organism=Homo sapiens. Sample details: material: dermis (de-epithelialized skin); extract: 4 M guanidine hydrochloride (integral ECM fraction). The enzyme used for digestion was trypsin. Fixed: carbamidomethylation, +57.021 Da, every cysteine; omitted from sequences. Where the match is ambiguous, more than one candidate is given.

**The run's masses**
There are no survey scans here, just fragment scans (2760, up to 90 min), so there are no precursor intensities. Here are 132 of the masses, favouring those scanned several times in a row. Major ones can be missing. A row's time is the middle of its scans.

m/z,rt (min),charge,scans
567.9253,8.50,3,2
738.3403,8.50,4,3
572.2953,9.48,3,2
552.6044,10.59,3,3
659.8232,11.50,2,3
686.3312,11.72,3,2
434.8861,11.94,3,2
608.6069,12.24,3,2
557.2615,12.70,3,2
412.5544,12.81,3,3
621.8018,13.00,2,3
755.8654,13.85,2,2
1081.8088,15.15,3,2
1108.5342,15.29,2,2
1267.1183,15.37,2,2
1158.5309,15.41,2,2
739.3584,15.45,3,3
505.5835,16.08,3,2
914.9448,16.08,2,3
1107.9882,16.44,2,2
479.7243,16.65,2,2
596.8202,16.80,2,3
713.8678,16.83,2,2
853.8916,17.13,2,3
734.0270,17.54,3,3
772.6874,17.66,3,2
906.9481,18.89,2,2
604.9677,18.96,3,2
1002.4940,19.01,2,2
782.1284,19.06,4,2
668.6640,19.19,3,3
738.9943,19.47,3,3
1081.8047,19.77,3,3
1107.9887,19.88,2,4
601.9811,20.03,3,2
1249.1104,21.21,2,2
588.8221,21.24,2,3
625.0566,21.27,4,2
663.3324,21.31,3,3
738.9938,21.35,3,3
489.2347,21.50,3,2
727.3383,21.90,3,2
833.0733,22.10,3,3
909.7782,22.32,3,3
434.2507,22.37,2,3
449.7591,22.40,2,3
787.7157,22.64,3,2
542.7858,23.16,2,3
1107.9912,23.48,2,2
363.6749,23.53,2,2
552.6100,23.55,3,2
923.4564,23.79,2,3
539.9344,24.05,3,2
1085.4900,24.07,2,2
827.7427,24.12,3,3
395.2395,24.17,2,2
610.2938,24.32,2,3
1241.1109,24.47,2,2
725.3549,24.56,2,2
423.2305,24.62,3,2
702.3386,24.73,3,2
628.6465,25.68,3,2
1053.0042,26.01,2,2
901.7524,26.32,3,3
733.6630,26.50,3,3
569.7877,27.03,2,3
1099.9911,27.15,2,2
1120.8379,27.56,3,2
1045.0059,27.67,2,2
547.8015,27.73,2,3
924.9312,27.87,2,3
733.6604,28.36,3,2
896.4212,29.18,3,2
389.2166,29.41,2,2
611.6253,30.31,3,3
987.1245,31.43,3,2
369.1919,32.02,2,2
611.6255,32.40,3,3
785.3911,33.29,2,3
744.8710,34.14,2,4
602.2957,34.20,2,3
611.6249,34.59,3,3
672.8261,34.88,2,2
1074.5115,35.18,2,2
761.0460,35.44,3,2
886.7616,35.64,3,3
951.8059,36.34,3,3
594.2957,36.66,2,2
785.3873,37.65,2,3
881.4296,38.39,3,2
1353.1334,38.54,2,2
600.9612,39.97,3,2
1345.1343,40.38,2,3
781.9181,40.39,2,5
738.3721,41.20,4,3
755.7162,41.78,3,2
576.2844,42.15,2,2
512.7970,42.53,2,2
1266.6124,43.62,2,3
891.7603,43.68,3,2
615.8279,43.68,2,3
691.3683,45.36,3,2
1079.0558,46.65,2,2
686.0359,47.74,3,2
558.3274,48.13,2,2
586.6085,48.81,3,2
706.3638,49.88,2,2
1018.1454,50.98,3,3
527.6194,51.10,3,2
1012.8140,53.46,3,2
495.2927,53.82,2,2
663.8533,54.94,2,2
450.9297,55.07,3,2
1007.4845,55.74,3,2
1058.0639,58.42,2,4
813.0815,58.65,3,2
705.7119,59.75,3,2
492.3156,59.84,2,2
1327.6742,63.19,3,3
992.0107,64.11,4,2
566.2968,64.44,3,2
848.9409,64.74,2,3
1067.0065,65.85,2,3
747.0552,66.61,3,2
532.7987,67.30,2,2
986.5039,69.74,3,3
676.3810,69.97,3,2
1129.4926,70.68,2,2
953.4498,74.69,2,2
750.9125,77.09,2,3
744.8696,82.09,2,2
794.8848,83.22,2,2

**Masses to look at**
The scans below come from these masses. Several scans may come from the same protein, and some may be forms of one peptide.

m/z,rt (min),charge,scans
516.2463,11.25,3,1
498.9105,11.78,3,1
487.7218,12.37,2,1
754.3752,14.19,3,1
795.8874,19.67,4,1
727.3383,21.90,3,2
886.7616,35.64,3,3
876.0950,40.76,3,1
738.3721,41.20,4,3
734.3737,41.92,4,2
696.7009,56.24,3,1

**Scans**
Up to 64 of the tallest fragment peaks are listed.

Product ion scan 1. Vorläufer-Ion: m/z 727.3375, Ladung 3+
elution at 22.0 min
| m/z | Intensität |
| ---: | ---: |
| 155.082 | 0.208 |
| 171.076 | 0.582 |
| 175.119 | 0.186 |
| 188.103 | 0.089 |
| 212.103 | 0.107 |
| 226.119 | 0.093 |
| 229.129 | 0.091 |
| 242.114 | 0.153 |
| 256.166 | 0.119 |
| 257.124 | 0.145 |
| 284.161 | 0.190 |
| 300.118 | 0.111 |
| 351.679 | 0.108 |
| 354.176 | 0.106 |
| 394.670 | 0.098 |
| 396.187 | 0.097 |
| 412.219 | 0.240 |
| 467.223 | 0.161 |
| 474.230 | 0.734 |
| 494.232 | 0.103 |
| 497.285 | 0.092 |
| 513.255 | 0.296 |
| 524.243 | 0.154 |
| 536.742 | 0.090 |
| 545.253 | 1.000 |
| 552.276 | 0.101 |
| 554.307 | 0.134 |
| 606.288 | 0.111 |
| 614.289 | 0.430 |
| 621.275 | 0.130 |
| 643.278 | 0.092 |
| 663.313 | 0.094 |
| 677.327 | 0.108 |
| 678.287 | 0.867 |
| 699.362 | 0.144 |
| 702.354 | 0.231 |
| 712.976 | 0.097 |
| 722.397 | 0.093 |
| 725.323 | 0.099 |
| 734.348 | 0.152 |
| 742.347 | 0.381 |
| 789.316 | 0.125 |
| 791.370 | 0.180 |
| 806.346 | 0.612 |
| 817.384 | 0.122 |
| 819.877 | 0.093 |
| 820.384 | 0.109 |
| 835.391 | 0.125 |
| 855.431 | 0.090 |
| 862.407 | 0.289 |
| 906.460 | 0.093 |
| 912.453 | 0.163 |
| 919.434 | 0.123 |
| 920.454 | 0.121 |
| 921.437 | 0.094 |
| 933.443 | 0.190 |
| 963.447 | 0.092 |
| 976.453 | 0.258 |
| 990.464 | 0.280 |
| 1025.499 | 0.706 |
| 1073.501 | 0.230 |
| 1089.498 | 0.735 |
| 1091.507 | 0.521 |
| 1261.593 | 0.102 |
Explained peaks: y1 (175.12); y4 (474.23); y6 (678.29); y7 (806.35); y8 (919.43); y9 (976.45); y10 (1089.50); y10^2 (545.25); b4 (257.12); b5 (354.18); b6 (467.22); b7 (524.24); b9 (734.35); b10 (791.37); b11 (862.41); b12 (933.44); b13 (990.46); b14 (1091.51); b16 (1261.59); y6-64 (614.29); y7-64 (742.35); y7-17 (789.32); y7-18^2 (394.67); y8-64 (855.43); y9-64 (912.45); y10-64 (1025.50); y10-64^2 (513.26); y10-17^2 (536.74); y17-18^2 (819.88); b14-18 (1073.50); a4 (229.13); GP internal (155.08); P(ox)G internal (171.08); AGP internal (226.12); P(ox)GA internal (242.11); P(ox)GL internal (284.16); P(ox)GE internal (300.12); P(ox)GLQ internal (412.22); y17-18^2 M+1 (820.38)
Peptide matches:
#1 GAAGPP(ox)GPP(ox)GAAGTP(ox)GLQGM(ox)P(ox)GER - favoured
From: Collagen alpha-1(III) chain (COL3A1, P02461), if the peptide is right

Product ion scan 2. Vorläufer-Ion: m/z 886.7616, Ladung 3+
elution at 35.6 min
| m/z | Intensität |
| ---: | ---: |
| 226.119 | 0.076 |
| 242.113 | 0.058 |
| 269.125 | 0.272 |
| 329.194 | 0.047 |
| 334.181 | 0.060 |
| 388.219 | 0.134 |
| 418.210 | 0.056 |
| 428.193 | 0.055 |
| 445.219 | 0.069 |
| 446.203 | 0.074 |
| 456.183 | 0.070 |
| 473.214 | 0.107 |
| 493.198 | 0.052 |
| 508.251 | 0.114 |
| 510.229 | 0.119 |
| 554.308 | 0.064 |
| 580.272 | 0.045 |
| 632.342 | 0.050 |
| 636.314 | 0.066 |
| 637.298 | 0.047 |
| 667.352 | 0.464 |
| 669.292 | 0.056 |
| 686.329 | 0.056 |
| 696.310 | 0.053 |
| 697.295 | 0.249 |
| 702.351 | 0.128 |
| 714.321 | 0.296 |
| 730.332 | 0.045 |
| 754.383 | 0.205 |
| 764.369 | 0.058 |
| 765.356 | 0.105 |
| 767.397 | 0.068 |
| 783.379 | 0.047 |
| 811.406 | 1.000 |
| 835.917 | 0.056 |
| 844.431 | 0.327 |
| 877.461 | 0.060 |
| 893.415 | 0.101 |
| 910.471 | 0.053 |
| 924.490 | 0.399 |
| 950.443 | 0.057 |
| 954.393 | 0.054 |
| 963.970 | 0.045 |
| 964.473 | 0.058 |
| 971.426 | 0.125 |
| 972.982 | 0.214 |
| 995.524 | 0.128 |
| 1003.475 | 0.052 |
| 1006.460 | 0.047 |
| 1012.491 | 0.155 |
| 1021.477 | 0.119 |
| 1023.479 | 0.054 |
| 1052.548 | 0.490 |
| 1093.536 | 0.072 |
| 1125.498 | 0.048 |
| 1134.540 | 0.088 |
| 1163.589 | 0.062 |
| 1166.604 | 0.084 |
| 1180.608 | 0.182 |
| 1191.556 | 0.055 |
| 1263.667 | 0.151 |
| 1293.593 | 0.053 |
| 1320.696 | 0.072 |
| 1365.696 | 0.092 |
Explained peaks: y3 (329.19); y6 (554.31); y7 (667.35); y7^2 (334.18); y8 (754.38); y9 (811.41); y10 (924.49); y11 (995.52); y12 (1052.55); y13 (1180.61); y15 (1365.70); y17^2 (767.40); y19^2 (844.43); y22^2 (972.98); y25^2 (1093.54); b5 (473.21); b8 (714.32); b11 (971.43); b13 (1125.50); b15 (1293.59); y13-17 (1163.59); y19-17^2 (835.92); y22-18^2 (963.97); y22-17^2 (964.47); b5-17 (456.18); b8-18 (696.31); b8-17 (697.30); b11-17 (954.39); a5 (445.22); a8 (686.33); GPA internal (226.12); P(ox)GA internal (242.11); PGN internal (269.13); PGPAGQ internal (508.25); PGNP(ox)GA internal (510.23)
Peptide matches:
#1 GFPGNP(ox)GAP(ox)GSPGPAGQQGAIGSP(ox)GPAGPR - uncertain
From: Collagen alpha-1(III) chain (COL3A1, P02461), if the peptide is right

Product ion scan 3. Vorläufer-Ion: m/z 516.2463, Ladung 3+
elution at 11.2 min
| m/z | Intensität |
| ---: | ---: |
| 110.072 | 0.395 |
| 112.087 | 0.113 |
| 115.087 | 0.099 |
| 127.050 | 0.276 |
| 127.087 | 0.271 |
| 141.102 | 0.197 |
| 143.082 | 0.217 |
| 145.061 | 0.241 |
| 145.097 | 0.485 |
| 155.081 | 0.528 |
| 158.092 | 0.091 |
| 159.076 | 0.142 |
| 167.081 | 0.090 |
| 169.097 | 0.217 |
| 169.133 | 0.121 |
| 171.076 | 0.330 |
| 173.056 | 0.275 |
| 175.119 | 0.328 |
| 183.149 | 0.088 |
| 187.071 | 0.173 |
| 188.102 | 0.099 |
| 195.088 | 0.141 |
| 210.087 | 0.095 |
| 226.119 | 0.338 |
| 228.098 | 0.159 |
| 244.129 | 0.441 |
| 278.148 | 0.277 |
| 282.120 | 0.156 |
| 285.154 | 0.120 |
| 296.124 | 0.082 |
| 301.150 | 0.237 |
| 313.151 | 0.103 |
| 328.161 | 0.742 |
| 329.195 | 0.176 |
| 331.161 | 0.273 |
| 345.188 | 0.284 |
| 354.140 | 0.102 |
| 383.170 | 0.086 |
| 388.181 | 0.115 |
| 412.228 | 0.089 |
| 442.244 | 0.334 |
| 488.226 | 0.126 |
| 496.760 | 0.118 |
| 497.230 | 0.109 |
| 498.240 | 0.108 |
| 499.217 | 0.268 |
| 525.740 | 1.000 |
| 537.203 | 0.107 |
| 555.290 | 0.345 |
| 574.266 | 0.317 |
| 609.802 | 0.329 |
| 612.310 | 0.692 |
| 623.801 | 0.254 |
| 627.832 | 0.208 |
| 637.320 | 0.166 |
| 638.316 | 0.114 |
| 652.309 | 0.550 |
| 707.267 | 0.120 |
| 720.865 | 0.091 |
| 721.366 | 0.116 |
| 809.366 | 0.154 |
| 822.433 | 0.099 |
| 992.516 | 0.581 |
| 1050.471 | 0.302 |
Explained peaks: y1 (175.12); y3 (329.20); y4 (442.24); y5 (555.29); y5^2 (278.15); y6 (612.31); y8 (822.43); y10 (992.52); y10^2 (496.76); y13^2 (637.32); b2 (173.06); y1-17 (158.09); b6-18 (537.20); b8-18 (707.27); b8-18^2 (354.14); a2 (145.06); SGH internal (282.12); TSGH internal (383.17); imm. H (110.07); imm. R-17 (112.09)
Peptide matches:
#1 DGTSGHP(ox)GPIGP(ox)P(ox)GPR - uncertain
#2 DGTSGHP(ox)GPIGP(ox)PGP(ox)R - outside chance
#3 DGTSGHP(ox)GPIGPP(ox)GP(ox)R - outside chance
The site of the modification is ambiguous.
From: Collagen alpha-1(III) chain (COL3A1, P02461), if the peptide is right

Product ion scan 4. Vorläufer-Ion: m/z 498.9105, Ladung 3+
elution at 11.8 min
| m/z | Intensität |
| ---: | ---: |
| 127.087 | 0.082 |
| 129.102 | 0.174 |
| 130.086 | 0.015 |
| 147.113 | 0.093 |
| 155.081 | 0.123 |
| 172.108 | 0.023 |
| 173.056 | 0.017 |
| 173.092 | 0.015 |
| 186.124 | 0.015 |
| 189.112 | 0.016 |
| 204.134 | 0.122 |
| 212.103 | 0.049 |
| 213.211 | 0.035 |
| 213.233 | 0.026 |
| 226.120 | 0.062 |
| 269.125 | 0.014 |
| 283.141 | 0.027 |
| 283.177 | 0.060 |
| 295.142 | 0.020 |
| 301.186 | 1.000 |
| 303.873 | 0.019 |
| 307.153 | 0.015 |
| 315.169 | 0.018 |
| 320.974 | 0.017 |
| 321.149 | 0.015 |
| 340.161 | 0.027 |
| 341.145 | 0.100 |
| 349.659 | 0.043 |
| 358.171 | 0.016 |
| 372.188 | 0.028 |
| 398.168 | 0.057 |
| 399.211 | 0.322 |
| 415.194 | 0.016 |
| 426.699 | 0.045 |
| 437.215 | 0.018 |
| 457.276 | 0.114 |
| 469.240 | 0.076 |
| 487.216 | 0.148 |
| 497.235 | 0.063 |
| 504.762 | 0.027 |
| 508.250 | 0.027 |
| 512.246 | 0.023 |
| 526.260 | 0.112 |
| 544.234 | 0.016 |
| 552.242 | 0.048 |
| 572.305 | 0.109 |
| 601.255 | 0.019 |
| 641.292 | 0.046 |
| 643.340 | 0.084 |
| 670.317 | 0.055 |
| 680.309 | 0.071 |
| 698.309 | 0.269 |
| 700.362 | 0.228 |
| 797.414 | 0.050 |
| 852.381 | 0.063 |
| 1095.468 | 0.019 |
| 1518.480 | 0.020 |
Explained peaks: y1 (147.11); y2 (204.13); y3 (301.19); y5 (457.28); y6 (572.31); y7 (643.34); y8 (700.36); y9 (797.41); y9^2 (399.21); y12^2 (504.76); b2 (173.06); b4 (358.17); b5 (487.22); b7 (641.29); b7^2 (321.15); b8 (698.31); b8^2 (349.66); b10 (852.38); b10^2 (426.70); b13 (1095.47); y1-18 (129.10); y1-17 (130.09); y2-18 (186.12); y3-18 (283.18); b3-18 (283.14); b4-18 (340.16); b4-17 (341.15); a8 (670.32); PG-28 internal (127.09); PG internal (155.08); PGG internal (212.10); PGA internal (226.12); GGPG internal (269.13); KGE internal (315.17); PGADG internal (398.17); PGGPGA internal (437.22); PGADGV internal (497.24)
Peptide matches:
#1 GDKGEPGGPGADGVPGK - secure
From: Collagen alpha-1(III) chain (COL3A1, P02461)

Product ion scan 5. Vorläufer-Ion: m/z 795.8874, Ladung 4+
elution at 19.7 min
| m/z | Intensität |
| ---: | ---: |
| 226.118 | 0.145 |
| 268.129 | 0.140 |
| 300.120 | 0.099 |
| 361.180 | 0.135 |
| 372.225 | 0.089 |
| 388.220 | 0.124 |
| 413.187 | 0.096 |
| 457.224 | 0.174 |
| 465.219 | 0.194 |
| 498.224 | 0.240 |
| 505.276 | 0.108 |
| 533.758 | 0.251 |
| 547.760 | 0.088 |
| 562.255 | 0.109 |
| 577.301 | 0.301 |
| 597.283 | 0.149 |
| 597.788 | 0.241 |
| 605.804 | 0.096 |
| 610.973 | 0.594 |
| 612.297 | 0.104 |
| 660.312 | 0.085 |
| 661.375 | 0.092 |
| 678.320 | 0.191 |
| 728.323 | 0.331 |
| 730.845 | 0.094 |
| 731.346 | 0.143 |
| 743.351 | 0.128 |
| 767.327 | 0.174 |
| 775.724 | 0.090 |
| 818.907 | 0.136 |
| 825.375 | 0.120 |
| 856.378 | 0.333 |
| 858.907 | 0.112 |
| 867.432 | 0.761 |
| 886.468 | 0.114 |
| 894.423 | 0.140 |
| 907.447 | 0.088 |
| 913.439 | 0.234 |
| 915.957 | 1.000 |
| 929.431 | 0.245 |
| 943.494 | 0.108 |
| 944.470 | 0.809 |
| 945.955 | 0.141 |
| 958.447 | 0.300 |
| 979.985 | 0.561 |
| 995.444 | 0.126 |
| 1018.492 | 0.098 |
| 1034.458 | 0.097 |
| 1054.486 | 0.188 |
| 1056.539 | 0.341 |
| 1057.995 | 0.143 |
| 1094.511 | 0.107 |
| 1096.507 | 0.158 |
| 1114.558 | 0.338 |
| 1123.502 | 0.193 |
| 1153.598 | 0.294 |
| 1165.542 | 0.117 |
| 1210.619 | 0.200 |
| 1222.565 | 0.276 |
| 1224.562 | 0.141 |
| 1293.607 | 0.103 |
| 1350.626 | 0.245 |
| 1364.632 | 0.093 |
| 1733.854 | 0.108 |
Explained peaks: none
Peptide matches: unknown

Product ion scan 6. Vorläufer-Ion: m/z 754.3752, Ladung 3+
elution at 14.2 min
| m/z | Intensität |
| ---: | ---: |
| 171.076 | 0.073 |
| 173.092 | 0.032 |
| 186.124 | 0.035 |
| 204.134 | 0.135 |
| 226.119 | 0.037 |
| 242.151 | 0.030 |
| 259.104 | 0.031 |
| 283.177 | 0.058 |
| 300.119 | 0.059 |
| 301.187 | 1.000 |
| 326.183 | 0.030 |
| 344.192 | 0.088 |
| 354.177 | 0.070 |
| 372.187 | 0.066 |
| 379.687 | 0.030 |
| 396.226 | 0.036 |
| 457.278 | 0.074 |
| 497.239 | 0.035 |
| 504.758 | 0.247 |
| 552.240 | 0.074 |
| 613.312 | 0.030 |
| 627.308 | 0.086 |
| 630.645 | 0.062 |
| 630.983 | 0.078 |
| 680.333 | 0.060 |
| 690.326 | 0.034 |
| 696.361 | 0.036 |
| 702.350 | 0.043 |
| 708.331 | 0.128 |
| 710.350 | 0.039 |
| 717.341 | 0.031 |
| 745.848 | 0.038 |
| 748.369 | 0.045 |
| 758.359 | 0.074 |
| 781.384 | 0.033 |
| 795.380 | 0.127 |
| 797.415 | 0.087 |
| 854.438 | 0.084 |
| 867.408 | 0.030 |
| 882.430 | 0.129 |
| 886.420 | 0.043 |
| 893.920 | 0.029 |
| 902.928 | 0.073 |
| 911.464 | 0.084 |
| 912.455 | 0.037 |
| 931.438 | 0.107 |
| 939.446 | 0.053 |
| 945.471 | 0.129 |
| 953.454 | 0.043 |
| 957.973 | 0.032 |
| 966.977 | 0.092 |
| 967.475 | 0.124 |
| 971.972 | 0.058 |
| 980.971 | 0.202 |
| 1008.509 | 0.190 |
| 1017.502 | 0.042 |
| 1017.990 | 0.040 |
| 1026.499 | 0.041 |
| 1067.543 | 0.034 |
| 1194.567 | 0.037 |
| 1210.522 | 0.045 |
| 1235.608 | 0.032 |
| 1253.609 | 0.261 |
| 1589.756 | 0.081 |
Against scan 4, the neutral mass is about 766.39 Da heavier. The peaks in common include that scan's y2, y3, y5, y9 and y12^2. Shifted by that mass: scan 4's b2 to 939.45 (b11 here), b5 to 1253.61 (b14 here).
Explained peaks: y2 (204.13); y3 (301.19); y5 (457.28); y9 (797.42); y10 (854.44); y11 (911.46); y12 (1008.51); y12^2 (504.76); y14 (1194.57); y21^2 (945.47); y23^2 (1017.50); b5 (372.19); b11 (939.45); b12 (1067.54); b14 (1253.61); b14^2 (627.31); b18^2 (781.38); b21^2 (902.93); b22^2 (931.44); b23^2 (980.97); y2-18 (186.12); y3-18 (283.18); y16-18^2 (710.35); b5-18 (354.18); b14-18 (1235.61); b21-18^2 (893.92); b23-18^2 (971.97); a5 (344.19); precursor-18^3 (748.37); P(ox)G internal (171.08); PGA internal (226.12); P(ox)GPK internal (396.23); PGADGV internal (497.24)
Peptide matches:
#1 GGLGSP(ox)GPKGDKGEPGGPGADGVPGK - favoured
From: Collagen alpha-1(III) chain (COL3A1, P02461), if the peptide is right

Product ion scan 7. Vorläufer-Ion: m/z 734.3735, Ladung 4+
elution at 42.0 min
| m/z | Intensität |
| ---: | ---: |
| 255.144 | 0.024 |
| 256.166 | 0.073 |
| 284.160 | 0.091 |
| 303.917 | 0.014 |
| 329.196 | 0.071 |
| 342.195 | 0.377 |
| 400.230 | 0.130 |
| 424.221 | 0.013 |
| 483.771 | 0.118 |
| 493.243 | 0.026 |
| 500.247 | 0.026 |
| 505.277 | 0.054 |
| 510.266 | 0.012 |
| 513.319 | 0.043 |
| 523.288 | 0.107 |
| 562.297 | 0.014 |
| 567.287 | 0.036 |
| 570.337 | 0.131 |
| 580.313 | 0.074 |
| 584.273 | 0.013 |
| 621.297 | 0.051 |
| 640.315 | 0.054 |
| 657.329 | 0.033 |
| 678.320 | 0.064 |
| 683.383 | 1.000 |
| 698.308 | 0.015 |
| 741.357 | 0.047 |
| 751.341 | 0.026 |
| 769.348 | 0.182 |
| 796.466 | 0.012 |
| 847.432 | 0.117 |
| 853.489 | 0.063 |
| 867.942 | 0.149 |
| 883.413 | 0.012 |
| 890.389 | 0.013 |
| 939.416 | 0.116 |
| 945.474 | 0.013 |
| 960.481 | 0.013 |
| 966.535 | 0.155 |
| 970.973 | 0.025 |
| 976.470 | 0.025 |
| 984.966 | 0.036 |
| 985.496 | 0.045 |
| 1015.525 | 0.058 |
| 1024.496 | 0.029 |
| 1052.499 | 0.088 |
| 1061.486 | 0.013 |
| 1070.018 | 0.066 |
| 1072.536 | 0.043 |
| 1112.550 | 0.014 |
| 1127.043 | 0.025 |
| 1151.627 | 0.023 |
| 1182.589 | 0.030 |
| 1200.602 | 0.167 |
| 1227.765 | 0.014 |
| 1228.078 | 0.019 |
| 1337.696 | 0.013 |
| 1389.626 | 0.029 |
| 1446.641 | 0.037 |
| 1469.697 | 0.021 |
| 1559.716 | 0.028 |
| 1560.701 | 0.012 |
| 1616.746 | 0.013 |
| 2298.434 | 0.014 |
Explained peaks: y3 (329.20); y4 (400.23); y5 (513.32); y6 (570.34); y7 (683.38); y7^2 (342.20); y8 (796.47); y9 (853.49); y10 (966.54); y10^2 (483.77); y13 (1151.63); y15 (1337.70); y19^2 (867.94); y21^2 (960.48); b6 (523.29); b7 (580.31); b10 (847.43); b12 (1015.53); b13 (1072.54); b14 (1200.60); b17 (1469.70); b23^2 (984.97); b25^2 (1070.02); y2-17 (255.14); b6-18 (505.28); b7-18 (562.30); b14-18 (1182.59); b23-17^2 (976.47); b25-17^2 (1061.49); P(ox)GL internal (284.16); PP(ox)GPAG internal (493.24)
Peptide matches:
#1 GPTGPIGPP(ox)GPAGQPGDKGEGGAP(ox)GLP(ox)GIAGPR - favoured
From: Collagen alpha-1(III) chain (COL3A1, P02461), if the peptide is right

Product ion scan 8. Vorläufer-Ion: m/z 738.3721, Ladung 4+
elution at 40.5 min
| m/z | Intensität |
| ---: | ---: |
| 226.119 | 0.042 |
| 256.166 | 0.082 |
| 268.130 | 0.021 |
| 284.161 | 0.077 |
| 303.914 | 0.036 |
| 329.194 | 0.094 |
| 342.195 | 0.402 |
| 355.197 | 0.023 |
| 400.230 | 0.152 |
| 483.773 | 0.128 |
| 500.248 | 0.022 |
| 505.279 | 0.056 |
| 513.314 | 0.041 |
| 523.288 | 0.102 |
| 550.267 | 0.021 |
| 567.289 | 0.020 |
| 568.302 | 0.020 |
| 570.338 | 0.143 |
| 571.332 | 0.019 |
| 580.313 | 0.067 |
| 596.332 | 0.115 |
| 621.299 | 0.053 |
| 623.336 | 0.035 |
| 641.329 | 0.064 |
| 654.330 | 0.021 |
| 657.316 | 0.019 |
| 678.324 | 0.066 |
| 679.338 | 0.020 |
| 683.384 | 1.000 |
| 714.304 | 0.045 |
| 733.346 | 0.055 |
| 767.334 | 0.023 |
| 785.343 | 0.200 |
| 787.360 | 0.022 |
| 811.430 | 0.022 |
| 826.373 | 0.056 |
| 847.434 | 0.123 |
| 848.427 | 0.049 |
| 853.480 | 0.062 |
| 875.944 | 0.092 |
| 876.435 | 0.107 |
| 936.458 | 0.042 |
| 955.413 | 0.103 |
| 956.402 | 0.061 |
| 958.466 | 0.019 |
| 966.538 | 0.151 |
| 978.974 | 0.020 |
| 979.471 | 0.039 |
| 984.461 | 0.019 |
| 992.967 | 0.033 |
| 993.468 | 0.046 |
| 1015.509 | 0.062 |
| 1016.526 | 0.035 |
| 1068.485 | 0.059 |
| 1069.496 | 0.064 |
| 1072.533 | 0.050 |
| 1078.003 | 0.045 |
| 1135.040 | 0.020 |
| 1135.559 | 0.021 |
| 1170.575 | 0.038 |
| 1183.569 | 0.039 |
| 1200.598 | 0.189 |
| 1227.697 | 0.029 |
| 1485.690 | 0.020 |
Explained peaks: y3 (329.19); y4 (400.23); y5 (513.31); y6 (570.34); y7 (683.38); y7^2 (342.20); y9 (853.48); y10 (966.54); y10^2 (483.77); y19^2 (875.94); b6 (523.29); b7 (580.31); b10 (847.43); b12 (1015.51); b13 (1072.53); b14 (1200.60); b17 (1485.69); b23^2 (992.97); b25^2 (1078.00); b6-18 (505.28); b14-17 (1183.57); b23-17^2 (984.46); b25-17^2 (1069.50); GPA internal (226.12); GPP(ox) internal (268.13); P(ox)GL internal (284.16); AP(ox)GL internal (355.20); b23^2 M+1 (993.47)
Peptide matches:
#1 GPTGPIGPP(ox)GPAGQP(ox)GDKGEGGAP(ox)GLP(ox)GIAGPR - outside chance
From: Collagen alpha-1(III) chain (COL3A1, P02461), if the peptide is right

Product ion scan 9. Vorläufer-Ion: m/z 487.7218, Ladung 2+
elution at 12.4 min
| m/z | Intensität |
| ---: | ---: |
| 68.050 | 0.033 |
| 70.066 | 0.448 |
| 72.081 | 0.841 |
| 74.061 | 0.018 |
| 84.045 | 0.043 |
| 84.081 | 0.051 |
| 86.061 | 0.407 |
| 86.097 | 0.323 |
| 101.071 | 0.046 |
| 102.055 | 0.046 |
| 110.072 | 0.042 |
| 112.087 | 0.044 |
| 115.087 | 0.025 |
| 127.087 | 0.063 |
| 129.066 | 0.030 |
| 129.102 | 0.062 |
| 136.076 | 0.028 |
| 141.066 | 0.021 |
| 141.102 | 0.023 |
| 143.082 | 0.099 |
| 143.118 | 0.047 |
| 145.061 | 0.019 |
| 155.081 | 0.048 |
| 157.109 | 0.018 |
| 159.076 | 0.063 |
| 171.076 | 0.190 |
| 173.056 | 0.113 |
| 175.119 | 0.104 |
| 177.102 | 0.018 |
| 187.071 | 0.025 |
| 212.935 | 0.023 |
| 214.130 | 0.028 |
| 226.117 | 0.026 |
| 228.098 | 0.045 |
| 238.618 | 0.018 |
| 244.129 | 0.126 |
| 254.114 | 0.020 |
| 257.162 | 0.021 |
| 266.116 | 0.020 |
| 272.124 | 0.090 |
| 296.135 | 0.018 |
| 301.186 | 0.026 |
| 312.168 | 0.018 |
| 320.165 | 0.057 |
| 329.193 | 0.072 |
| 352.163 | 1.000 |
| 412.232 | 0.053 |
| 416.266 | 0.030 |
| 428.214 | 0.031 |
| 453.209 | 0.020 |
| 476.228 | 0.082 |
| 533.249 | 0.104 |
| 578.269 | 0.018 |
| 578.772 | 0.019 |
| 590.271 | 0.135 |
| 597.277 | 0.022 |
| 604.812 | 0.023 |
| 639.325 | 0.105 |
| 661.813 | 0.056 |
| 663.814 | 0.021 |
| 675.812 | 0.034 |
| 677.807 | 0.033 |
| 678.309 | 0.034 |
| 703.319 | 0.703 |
Explained peaks: y1 (175.12); y4 (476.23); y5 (533.25); y6 (590.27); y7 (703.32); y7^2 (352.16); b2 (173.06); b3 (272.12); y1-18 (157.11); b3-18 (254.11); a2 (145.06); a3 (244.13); P(ox)G-28 internal (143.08); P(ox)G internal (171.08); P(ox)GG internal (228.10); imm. P (70.07); imm. V (72.08); imm. R-17 (112.09)
Peptide matches:
#1 DGVP(ox)GGP(ox)GMR - probable
#2 DGVP(ox)GGPGM(ox)R - outside chance
The site of the modification is ambiguous.
From: Collagen alpha-1(III) chain (COL3A1, P02461)

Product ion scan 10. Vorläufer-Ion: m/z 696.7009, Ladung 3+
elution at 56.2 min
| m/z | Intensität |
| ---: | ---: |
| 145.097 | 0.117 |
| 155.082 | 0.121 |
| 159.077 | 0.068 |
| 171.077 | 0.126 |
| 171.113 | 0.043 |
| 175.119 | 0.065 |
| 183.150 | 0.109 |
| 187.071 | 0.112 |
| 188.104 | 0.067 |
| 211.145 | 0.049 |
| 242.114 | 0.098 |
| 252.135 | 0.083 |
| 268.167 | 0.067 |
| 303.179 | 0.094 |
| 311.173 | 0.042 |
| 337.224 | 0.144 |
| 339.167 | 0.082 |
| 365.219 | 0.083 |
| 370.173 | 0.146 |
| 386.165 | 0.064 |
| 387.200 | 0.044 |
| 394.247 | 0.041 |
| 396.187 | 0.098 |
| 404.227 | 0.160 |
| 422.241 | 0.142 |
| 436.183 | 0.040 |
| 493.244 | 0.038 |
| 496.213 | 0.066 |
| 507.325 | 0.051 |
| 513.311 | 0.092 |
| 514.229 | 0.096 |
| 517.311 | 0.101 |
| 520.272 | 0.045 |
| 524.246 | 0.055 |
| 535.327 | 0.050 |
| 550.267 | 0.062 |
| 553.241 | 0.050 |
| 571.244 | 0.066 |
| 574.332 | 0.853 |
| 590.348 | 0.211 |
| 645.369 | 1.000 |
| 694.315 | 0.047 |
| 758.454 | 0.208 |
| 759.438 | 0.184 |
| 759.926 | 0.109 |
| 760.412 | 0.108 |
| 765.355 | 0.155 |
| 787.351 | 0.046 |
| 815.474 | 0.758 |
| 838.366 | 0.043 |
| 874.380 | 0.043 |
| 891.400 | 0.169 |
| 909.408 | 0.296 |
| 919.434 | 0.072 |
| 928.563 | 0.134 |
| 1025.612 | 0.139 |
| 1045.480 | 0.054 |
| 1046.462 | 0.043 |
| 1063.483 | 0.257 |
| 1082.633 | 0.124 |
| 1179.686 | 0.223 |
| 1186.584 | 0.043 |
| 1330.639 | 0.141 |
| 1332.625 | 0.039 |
Explained peaks: y1 (175.12); y3 (303.18); y4 (404.23); y5 (517.31); y6 (574.33); y7 (645.37); y8 (758.45); y9 (815.47); y10 (928.56); y11 (1025.61); y11^2 (513.31); y12 (1082.63); y13 (1179.69); y13^2 (590.35); b5 (386.17); b6 (514.23); b7 (571.24); b10 (838.37); b11 (909.41); b13 (1063.48); b16 (1330.64); y4-17 (387.20); b6-18 (496.21); b7-18 (553.24); b11-18 (891.40); b13-18 (1045.48); b13-17 (1046.46); GP internal (155.08); TG internal (159.08); P(ox)G internal (171.08); LG internal (171.11); PL-28 internal (183.15); PL internal (211.15); P(ox)GA internal (242.11); PGP internal (252.14); GPL internal (268.17); PP(ox)GA internal (339.17); PGPL internal (365.22); P(ox)GAQ internal (370.17); QGPP(ox) internal (396.19); PGPLG internal (422.24); PP(ox)GAPG internal (493.24); P(ox)GAQGP internal (524.25); PGPLGI internal (535.33)
Peptide matches:
#1 GSP(ox)GAQGPP(ox)GAPGPLGIAGITGAR - uncertain
From: Collagen alpha-1(III) chain (COL3A1, P02461), if the peptide is right

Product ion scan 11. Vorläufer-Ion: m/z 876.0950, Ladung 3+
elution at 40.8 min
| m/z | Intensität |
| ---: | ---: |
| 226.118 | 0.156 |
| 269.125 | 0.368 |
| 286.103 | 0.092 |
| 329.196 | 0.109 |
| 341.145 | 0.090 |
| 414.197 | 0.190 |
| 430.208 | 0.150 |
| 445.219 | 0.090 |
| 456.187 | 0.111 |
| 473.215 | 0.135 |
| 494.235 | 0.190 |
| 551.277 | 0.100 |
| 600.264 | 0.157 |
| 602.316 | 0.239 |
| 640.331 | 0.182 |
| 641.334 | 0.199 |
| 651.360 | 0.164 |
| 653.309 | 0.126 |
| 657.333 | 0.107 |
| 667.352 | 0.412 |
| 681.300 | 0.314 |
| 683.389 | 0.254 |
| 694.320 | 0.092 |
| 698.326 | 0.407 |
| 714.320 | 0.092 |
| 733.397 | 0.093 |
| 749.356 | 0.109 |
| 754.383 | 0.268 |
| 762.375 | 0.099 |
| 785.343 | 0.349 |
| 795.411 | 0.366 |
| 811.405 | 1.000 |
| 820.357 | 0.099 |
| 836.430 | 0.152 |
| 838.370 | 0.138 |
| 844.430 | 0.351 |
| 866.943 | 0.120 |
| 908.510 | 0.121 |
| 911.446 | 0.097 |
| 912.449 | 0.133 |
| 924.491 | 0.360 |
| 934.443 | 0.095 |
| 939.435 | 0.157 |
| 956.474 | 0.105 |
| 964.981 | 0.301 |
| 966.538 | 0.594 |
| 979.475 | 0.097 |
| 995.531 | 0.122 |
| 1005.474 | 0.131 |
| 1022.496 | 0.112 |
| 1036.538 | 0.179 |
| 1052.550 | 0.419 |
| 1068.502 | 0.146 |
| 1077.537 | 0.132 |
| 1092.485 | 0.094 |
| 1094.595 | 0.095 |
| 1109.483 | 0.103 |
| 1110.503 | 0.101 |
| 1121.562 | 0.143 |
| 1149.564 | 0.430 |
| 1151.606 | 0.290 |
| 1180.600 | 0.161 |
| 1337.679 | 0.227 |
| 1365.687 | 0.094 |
Explained peaks: y3 (329.20); y7 (667.35); y8 (754.38); y9 (811.41); y10 (924.49); y11 (995.53); y12 (1052.55); y13 (1180.60); y15 (1365.69); y19^2 (844.43); y22^2 (964.98); y25^2 (1077.54); b5 (473.22); b8 (698.33); b11 (939.44); y22-17^2 (956.47); b5-17 (456.19); b8-17 (681.30); a5 (445.22); PGA internal (226.12); PGN internal (269.13); PGNPGA internal (494.24)
Peptide matches:
#1 GFPGNPGAPGSPGPAGQQGAIGSP(ox)GPAGPR - outside chance
From: Collagen alpha-1(III) chain (COL3A1, P02461), if the peptide is right

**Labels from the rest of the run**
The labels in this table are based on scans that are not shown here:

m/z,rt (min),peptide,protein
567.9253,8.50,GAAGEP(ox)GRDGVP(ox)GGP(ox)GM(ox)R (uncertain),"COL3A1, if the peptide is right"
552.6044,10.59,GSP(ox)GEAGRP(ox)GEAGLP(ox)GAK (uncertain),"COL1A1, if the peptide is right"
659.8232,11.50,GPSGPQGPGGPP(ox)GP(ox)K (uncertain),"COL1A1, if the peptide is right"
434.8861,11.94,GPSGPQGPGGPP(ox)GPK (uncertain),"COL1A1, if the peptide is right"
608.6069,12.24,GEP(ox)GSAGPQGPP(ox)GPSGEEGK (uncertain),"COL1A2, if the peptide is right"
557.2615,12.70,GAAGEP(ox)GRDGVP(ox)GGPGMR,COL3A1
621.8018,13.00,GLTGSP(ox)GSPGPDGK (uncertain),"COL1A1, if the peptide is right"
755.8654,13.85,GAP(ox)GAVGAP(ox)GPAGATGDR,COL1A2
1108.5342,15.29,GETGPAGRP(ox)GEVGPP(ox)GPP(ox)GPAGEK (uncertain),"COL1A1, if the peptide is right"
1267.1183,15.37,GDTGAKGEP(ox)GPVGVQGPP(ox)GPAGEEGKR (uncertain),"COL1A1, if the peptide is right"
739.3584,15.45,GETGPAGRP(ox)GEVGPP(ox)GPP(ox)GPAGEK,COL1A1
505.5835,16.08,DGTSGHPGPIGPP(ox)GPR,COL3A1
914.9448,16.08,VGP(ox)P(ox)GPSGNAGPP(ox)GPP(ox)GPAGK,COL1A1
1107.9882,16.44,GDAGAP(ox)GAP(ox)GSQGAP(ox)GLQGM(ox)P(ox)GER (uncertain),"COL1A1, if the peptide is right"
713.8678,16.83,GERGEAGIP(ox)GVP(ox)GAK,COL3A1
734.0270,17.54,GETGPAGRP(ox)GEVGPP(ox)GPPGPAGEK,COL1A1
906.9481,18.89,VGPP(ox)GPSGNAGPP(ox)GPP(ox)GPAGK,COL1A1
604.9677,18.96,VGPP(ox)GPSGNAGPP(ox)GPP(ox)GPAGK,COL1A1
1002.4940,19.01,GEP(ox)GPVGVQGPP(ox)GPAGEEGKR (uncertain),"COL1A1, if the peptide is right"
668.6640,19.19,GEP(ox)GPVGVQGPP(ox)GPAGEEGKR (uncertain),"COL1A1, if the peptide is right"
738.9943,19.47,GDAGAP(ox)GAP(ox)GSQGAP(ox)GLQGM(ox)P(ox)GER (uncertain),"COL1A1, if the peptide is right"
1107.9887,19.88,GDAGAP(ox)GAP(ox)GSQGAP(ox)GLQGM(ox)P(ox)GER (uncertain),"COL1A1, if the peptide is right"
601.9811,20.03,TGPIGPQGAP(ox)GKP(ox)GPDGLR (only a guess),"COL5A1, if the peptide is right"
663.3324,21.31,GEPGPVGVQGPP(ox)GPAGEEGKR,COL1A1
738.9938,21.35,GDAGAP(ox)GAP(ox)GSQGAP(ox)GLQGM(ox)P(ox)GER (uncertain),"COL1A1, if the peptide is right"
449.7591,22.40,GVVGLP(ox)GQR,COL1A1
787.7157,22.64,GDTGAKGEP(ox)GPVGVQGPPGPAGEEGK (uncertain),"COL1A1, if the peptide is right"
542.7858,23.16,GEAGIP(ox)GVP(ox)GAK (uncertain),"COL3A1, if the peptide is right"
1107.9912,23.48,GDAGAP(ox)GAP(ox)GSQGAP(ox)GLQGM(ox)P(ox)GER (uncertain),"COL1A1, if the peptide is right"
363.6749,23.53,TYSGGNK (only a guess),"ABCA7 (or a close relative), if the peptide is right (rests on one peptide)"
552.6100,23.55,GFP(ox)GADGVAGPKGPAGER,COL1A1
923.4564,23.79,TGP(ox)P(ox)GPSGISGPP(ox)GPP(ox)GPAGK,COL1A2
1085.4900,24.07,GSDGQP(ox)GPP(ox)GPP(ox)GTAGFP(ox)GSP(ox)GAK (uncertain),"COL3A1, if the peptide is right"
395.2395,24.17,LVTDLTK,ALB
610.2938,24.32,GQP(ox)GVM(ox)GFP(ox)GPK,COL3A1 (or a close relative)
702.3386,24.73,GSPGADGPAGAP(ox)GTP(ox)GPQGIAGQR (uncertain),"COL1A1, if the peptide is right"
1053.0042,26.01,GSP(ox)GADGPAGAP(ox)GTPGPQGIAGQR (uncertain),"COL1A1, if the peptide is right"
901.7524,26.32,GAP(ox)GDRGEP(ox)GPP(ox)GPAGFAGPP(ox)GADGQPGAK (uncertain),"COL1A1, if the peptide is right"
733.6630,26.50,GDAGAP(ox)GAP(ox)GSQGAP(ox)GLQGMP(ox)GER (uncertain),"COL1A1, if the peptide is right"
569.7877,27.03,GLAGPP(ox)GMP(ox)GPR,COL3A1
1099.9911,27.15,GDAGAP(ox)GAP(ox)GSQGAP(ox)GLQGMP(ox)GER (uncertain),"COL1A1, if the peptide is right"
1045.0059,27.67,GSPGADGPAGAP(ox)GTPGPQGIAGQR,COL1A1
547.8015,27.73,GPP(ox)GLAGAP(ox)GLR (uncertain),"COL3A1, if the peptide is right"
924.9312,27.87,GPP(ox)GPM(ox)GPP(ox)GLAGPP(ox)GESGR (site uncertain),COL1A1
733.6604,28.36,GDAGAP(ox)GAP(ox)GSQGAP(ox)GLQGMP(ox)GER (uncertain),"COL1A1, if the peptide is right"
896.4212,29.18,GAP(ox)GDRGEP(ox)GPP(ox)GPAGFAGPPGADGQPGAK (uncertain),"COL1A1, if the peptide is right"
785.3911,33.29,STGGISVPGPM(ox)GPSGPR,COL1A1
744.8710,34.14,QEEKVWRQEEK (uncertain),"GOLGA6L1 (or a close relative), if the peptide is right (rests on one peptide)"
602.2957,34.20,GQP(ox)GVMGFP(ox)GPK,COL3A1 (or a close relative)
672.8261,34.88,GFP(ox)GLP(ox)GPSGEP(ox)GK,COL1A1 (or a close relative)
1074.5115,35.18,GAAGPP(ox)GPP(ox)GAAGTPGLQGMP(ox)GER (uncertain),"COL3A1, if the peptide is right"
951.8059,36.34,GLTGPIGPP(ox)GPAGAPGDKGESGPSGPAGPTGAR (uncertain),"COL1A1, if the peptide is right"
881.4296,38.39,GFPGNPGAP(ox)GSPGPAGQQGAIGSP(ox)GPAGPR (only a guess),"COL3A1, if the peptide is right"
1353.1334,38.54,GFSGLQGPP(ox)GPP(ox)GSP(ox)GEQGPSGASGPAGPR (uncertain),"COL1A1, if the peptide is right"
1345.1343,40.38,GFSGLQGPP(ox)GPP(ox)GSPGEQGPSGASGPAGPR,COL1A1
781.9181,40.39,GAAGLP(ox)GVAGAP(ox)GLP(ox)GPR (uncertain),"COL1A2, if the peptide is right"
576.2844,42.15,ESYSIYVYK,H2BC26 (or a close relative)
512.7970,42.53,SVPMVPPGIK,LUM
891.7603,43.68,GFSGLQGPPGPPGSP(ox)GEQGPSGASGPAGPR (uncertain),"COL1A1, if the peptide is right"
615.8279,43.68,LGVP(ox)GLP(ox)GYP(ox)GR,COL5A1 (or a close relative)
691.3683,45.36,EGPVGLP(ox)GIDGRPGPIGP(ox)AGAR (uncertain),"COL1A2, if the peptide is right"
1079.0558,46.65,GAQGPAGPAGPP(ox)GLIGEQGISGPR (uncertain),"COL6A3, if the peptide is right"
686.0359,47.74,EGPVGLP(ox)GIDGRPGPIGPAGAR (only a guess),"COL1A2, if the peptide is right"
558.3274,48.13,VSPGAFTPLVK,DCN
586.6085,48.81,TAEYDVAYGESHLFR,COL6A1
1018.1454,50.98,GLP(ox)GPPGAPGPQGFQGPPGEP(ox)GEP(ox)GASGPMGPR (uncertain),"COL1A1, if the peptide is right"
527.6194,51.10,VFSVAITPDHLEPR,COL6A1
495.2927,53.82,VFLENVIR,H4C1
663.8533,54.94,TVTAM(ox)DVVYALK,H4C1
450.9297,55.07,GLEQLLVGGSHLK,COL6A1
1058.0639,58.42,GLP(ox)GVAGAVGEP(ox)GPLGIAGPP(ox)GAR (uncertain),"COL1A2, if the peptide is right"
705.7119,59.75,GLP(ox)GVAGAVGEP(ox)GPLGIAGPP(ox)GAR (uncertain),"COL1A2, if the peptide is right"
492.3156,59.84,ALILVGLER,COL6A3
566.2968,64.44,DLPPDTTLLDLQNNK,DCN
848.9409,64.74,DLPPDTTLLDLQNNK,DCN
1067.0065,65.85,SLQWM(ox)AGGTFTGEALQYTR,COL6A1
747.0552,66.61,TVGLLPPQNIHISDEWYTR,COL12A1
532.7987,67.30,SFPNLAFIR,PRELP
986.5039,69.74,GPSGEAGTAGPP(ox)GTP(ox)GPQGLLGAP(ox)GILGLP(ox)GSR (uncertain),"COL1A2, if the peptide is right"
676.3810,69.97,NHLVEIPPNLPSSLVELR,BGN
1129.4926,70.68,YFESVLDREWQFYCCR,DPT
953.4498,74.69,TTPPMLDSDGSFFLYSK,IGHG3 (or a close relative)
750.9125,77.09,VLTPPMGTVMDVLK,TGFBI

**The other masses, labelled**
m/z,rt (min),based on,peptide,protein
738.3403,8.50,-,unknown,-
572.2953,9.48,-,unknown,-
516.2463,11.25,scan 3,DGTSGHP(ox)GPIGP(ox)P(ox)GPR (uncertain),"COL3A1, if the peptide is right"
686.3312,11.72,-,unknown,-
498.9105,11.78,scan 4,GDKGEPGGPGADGVPGK,COL3A1
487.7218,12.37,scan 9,DGVP(ox)GGP(ox)GMR (site uncertain),COL3A1
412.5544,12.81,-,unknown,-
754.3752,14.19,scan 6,GGLGSP(ox)GPKGDKGEPGGPGADGVPGK (uncertain),"COL3A1, if the peptide is right"
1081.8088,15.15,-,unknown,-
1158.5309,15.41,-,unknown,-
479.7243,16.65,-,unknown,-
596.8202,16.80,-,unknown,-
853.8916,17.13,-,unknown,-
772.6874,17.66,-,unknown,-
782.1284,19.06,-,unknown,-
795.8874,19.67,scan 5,unknown,-
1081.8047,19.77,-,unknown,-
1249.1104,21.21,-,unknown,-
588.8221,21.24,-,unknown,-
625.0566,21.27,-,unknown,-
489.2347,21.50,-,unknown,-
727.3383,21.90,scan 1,GAAGPP(ox)GPP(ox)GAAGTP(ox)GLQGM(ox)P(ox)GER (uncertain),"COL3A1, if the peptide is right"
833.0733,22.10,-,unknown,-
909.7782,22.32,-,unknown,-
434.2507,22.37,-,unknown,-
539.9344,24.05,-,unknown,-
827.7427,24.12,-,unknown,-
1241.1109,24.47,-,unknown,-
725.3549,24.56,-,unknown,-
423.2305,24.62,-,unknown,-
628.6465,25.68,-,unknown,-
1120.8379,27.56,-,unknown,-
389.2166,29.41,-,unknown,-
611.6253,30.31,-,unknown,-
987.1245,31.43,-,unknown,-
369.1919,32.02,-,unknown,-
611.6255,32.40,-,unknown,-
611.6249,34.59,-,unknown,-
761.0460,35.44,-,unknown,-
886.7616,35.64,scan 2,GFPGNP(ox)GAP(ox)GSPGPAGQQGAIGSP(ox)GPAGPR (only a guess),"COL3A1, if the peptide is right"
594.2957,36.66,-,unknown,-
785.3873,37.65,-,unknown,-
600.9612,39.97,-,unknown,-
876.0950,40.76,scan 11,GFPGNPGAPGSPGPAGQQGAIGSP(ox)GPAGPR (only a guess),"COL3A1, if the peptide is right"
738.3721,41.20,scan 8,GPTGPIGPP(ox)GPAGQP(ox)GDKGEGGAP(ox)GLP(ox)GIAGPR (only a guess),"COL3A1, if the peptide is right"
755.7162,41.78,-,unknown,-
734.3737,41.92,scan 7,GPTGPIGPP(ox)GPAGQPGDKGEGGAP(ox)GLP(ox)GIAGPR (uncertain),"COL3A1, if the peptide is right"
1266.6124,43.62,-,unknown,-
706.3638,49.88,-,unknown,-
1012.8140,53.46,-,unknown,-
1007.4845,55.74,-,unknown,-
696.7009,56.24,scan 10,GSP(ox)GAQGPP(ox)GAPGPLGIAGITGAR (uncertain),"COL3A1, if the peptide is right"
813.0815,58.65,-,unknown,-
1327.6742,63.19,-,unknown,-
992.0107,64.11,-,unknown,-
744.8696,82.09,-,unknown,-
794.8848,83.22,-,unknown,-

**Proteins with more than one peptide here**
- Scans 4 and 9: 2 peptides of Collagen alpha-1(III) chain (COL3A1, P02461). These scans cover residues 527-536 and 741-757 of its 1466 residues. Scans 1, 2, 3, 6, 7, 8, 10 and 11 may belong here too.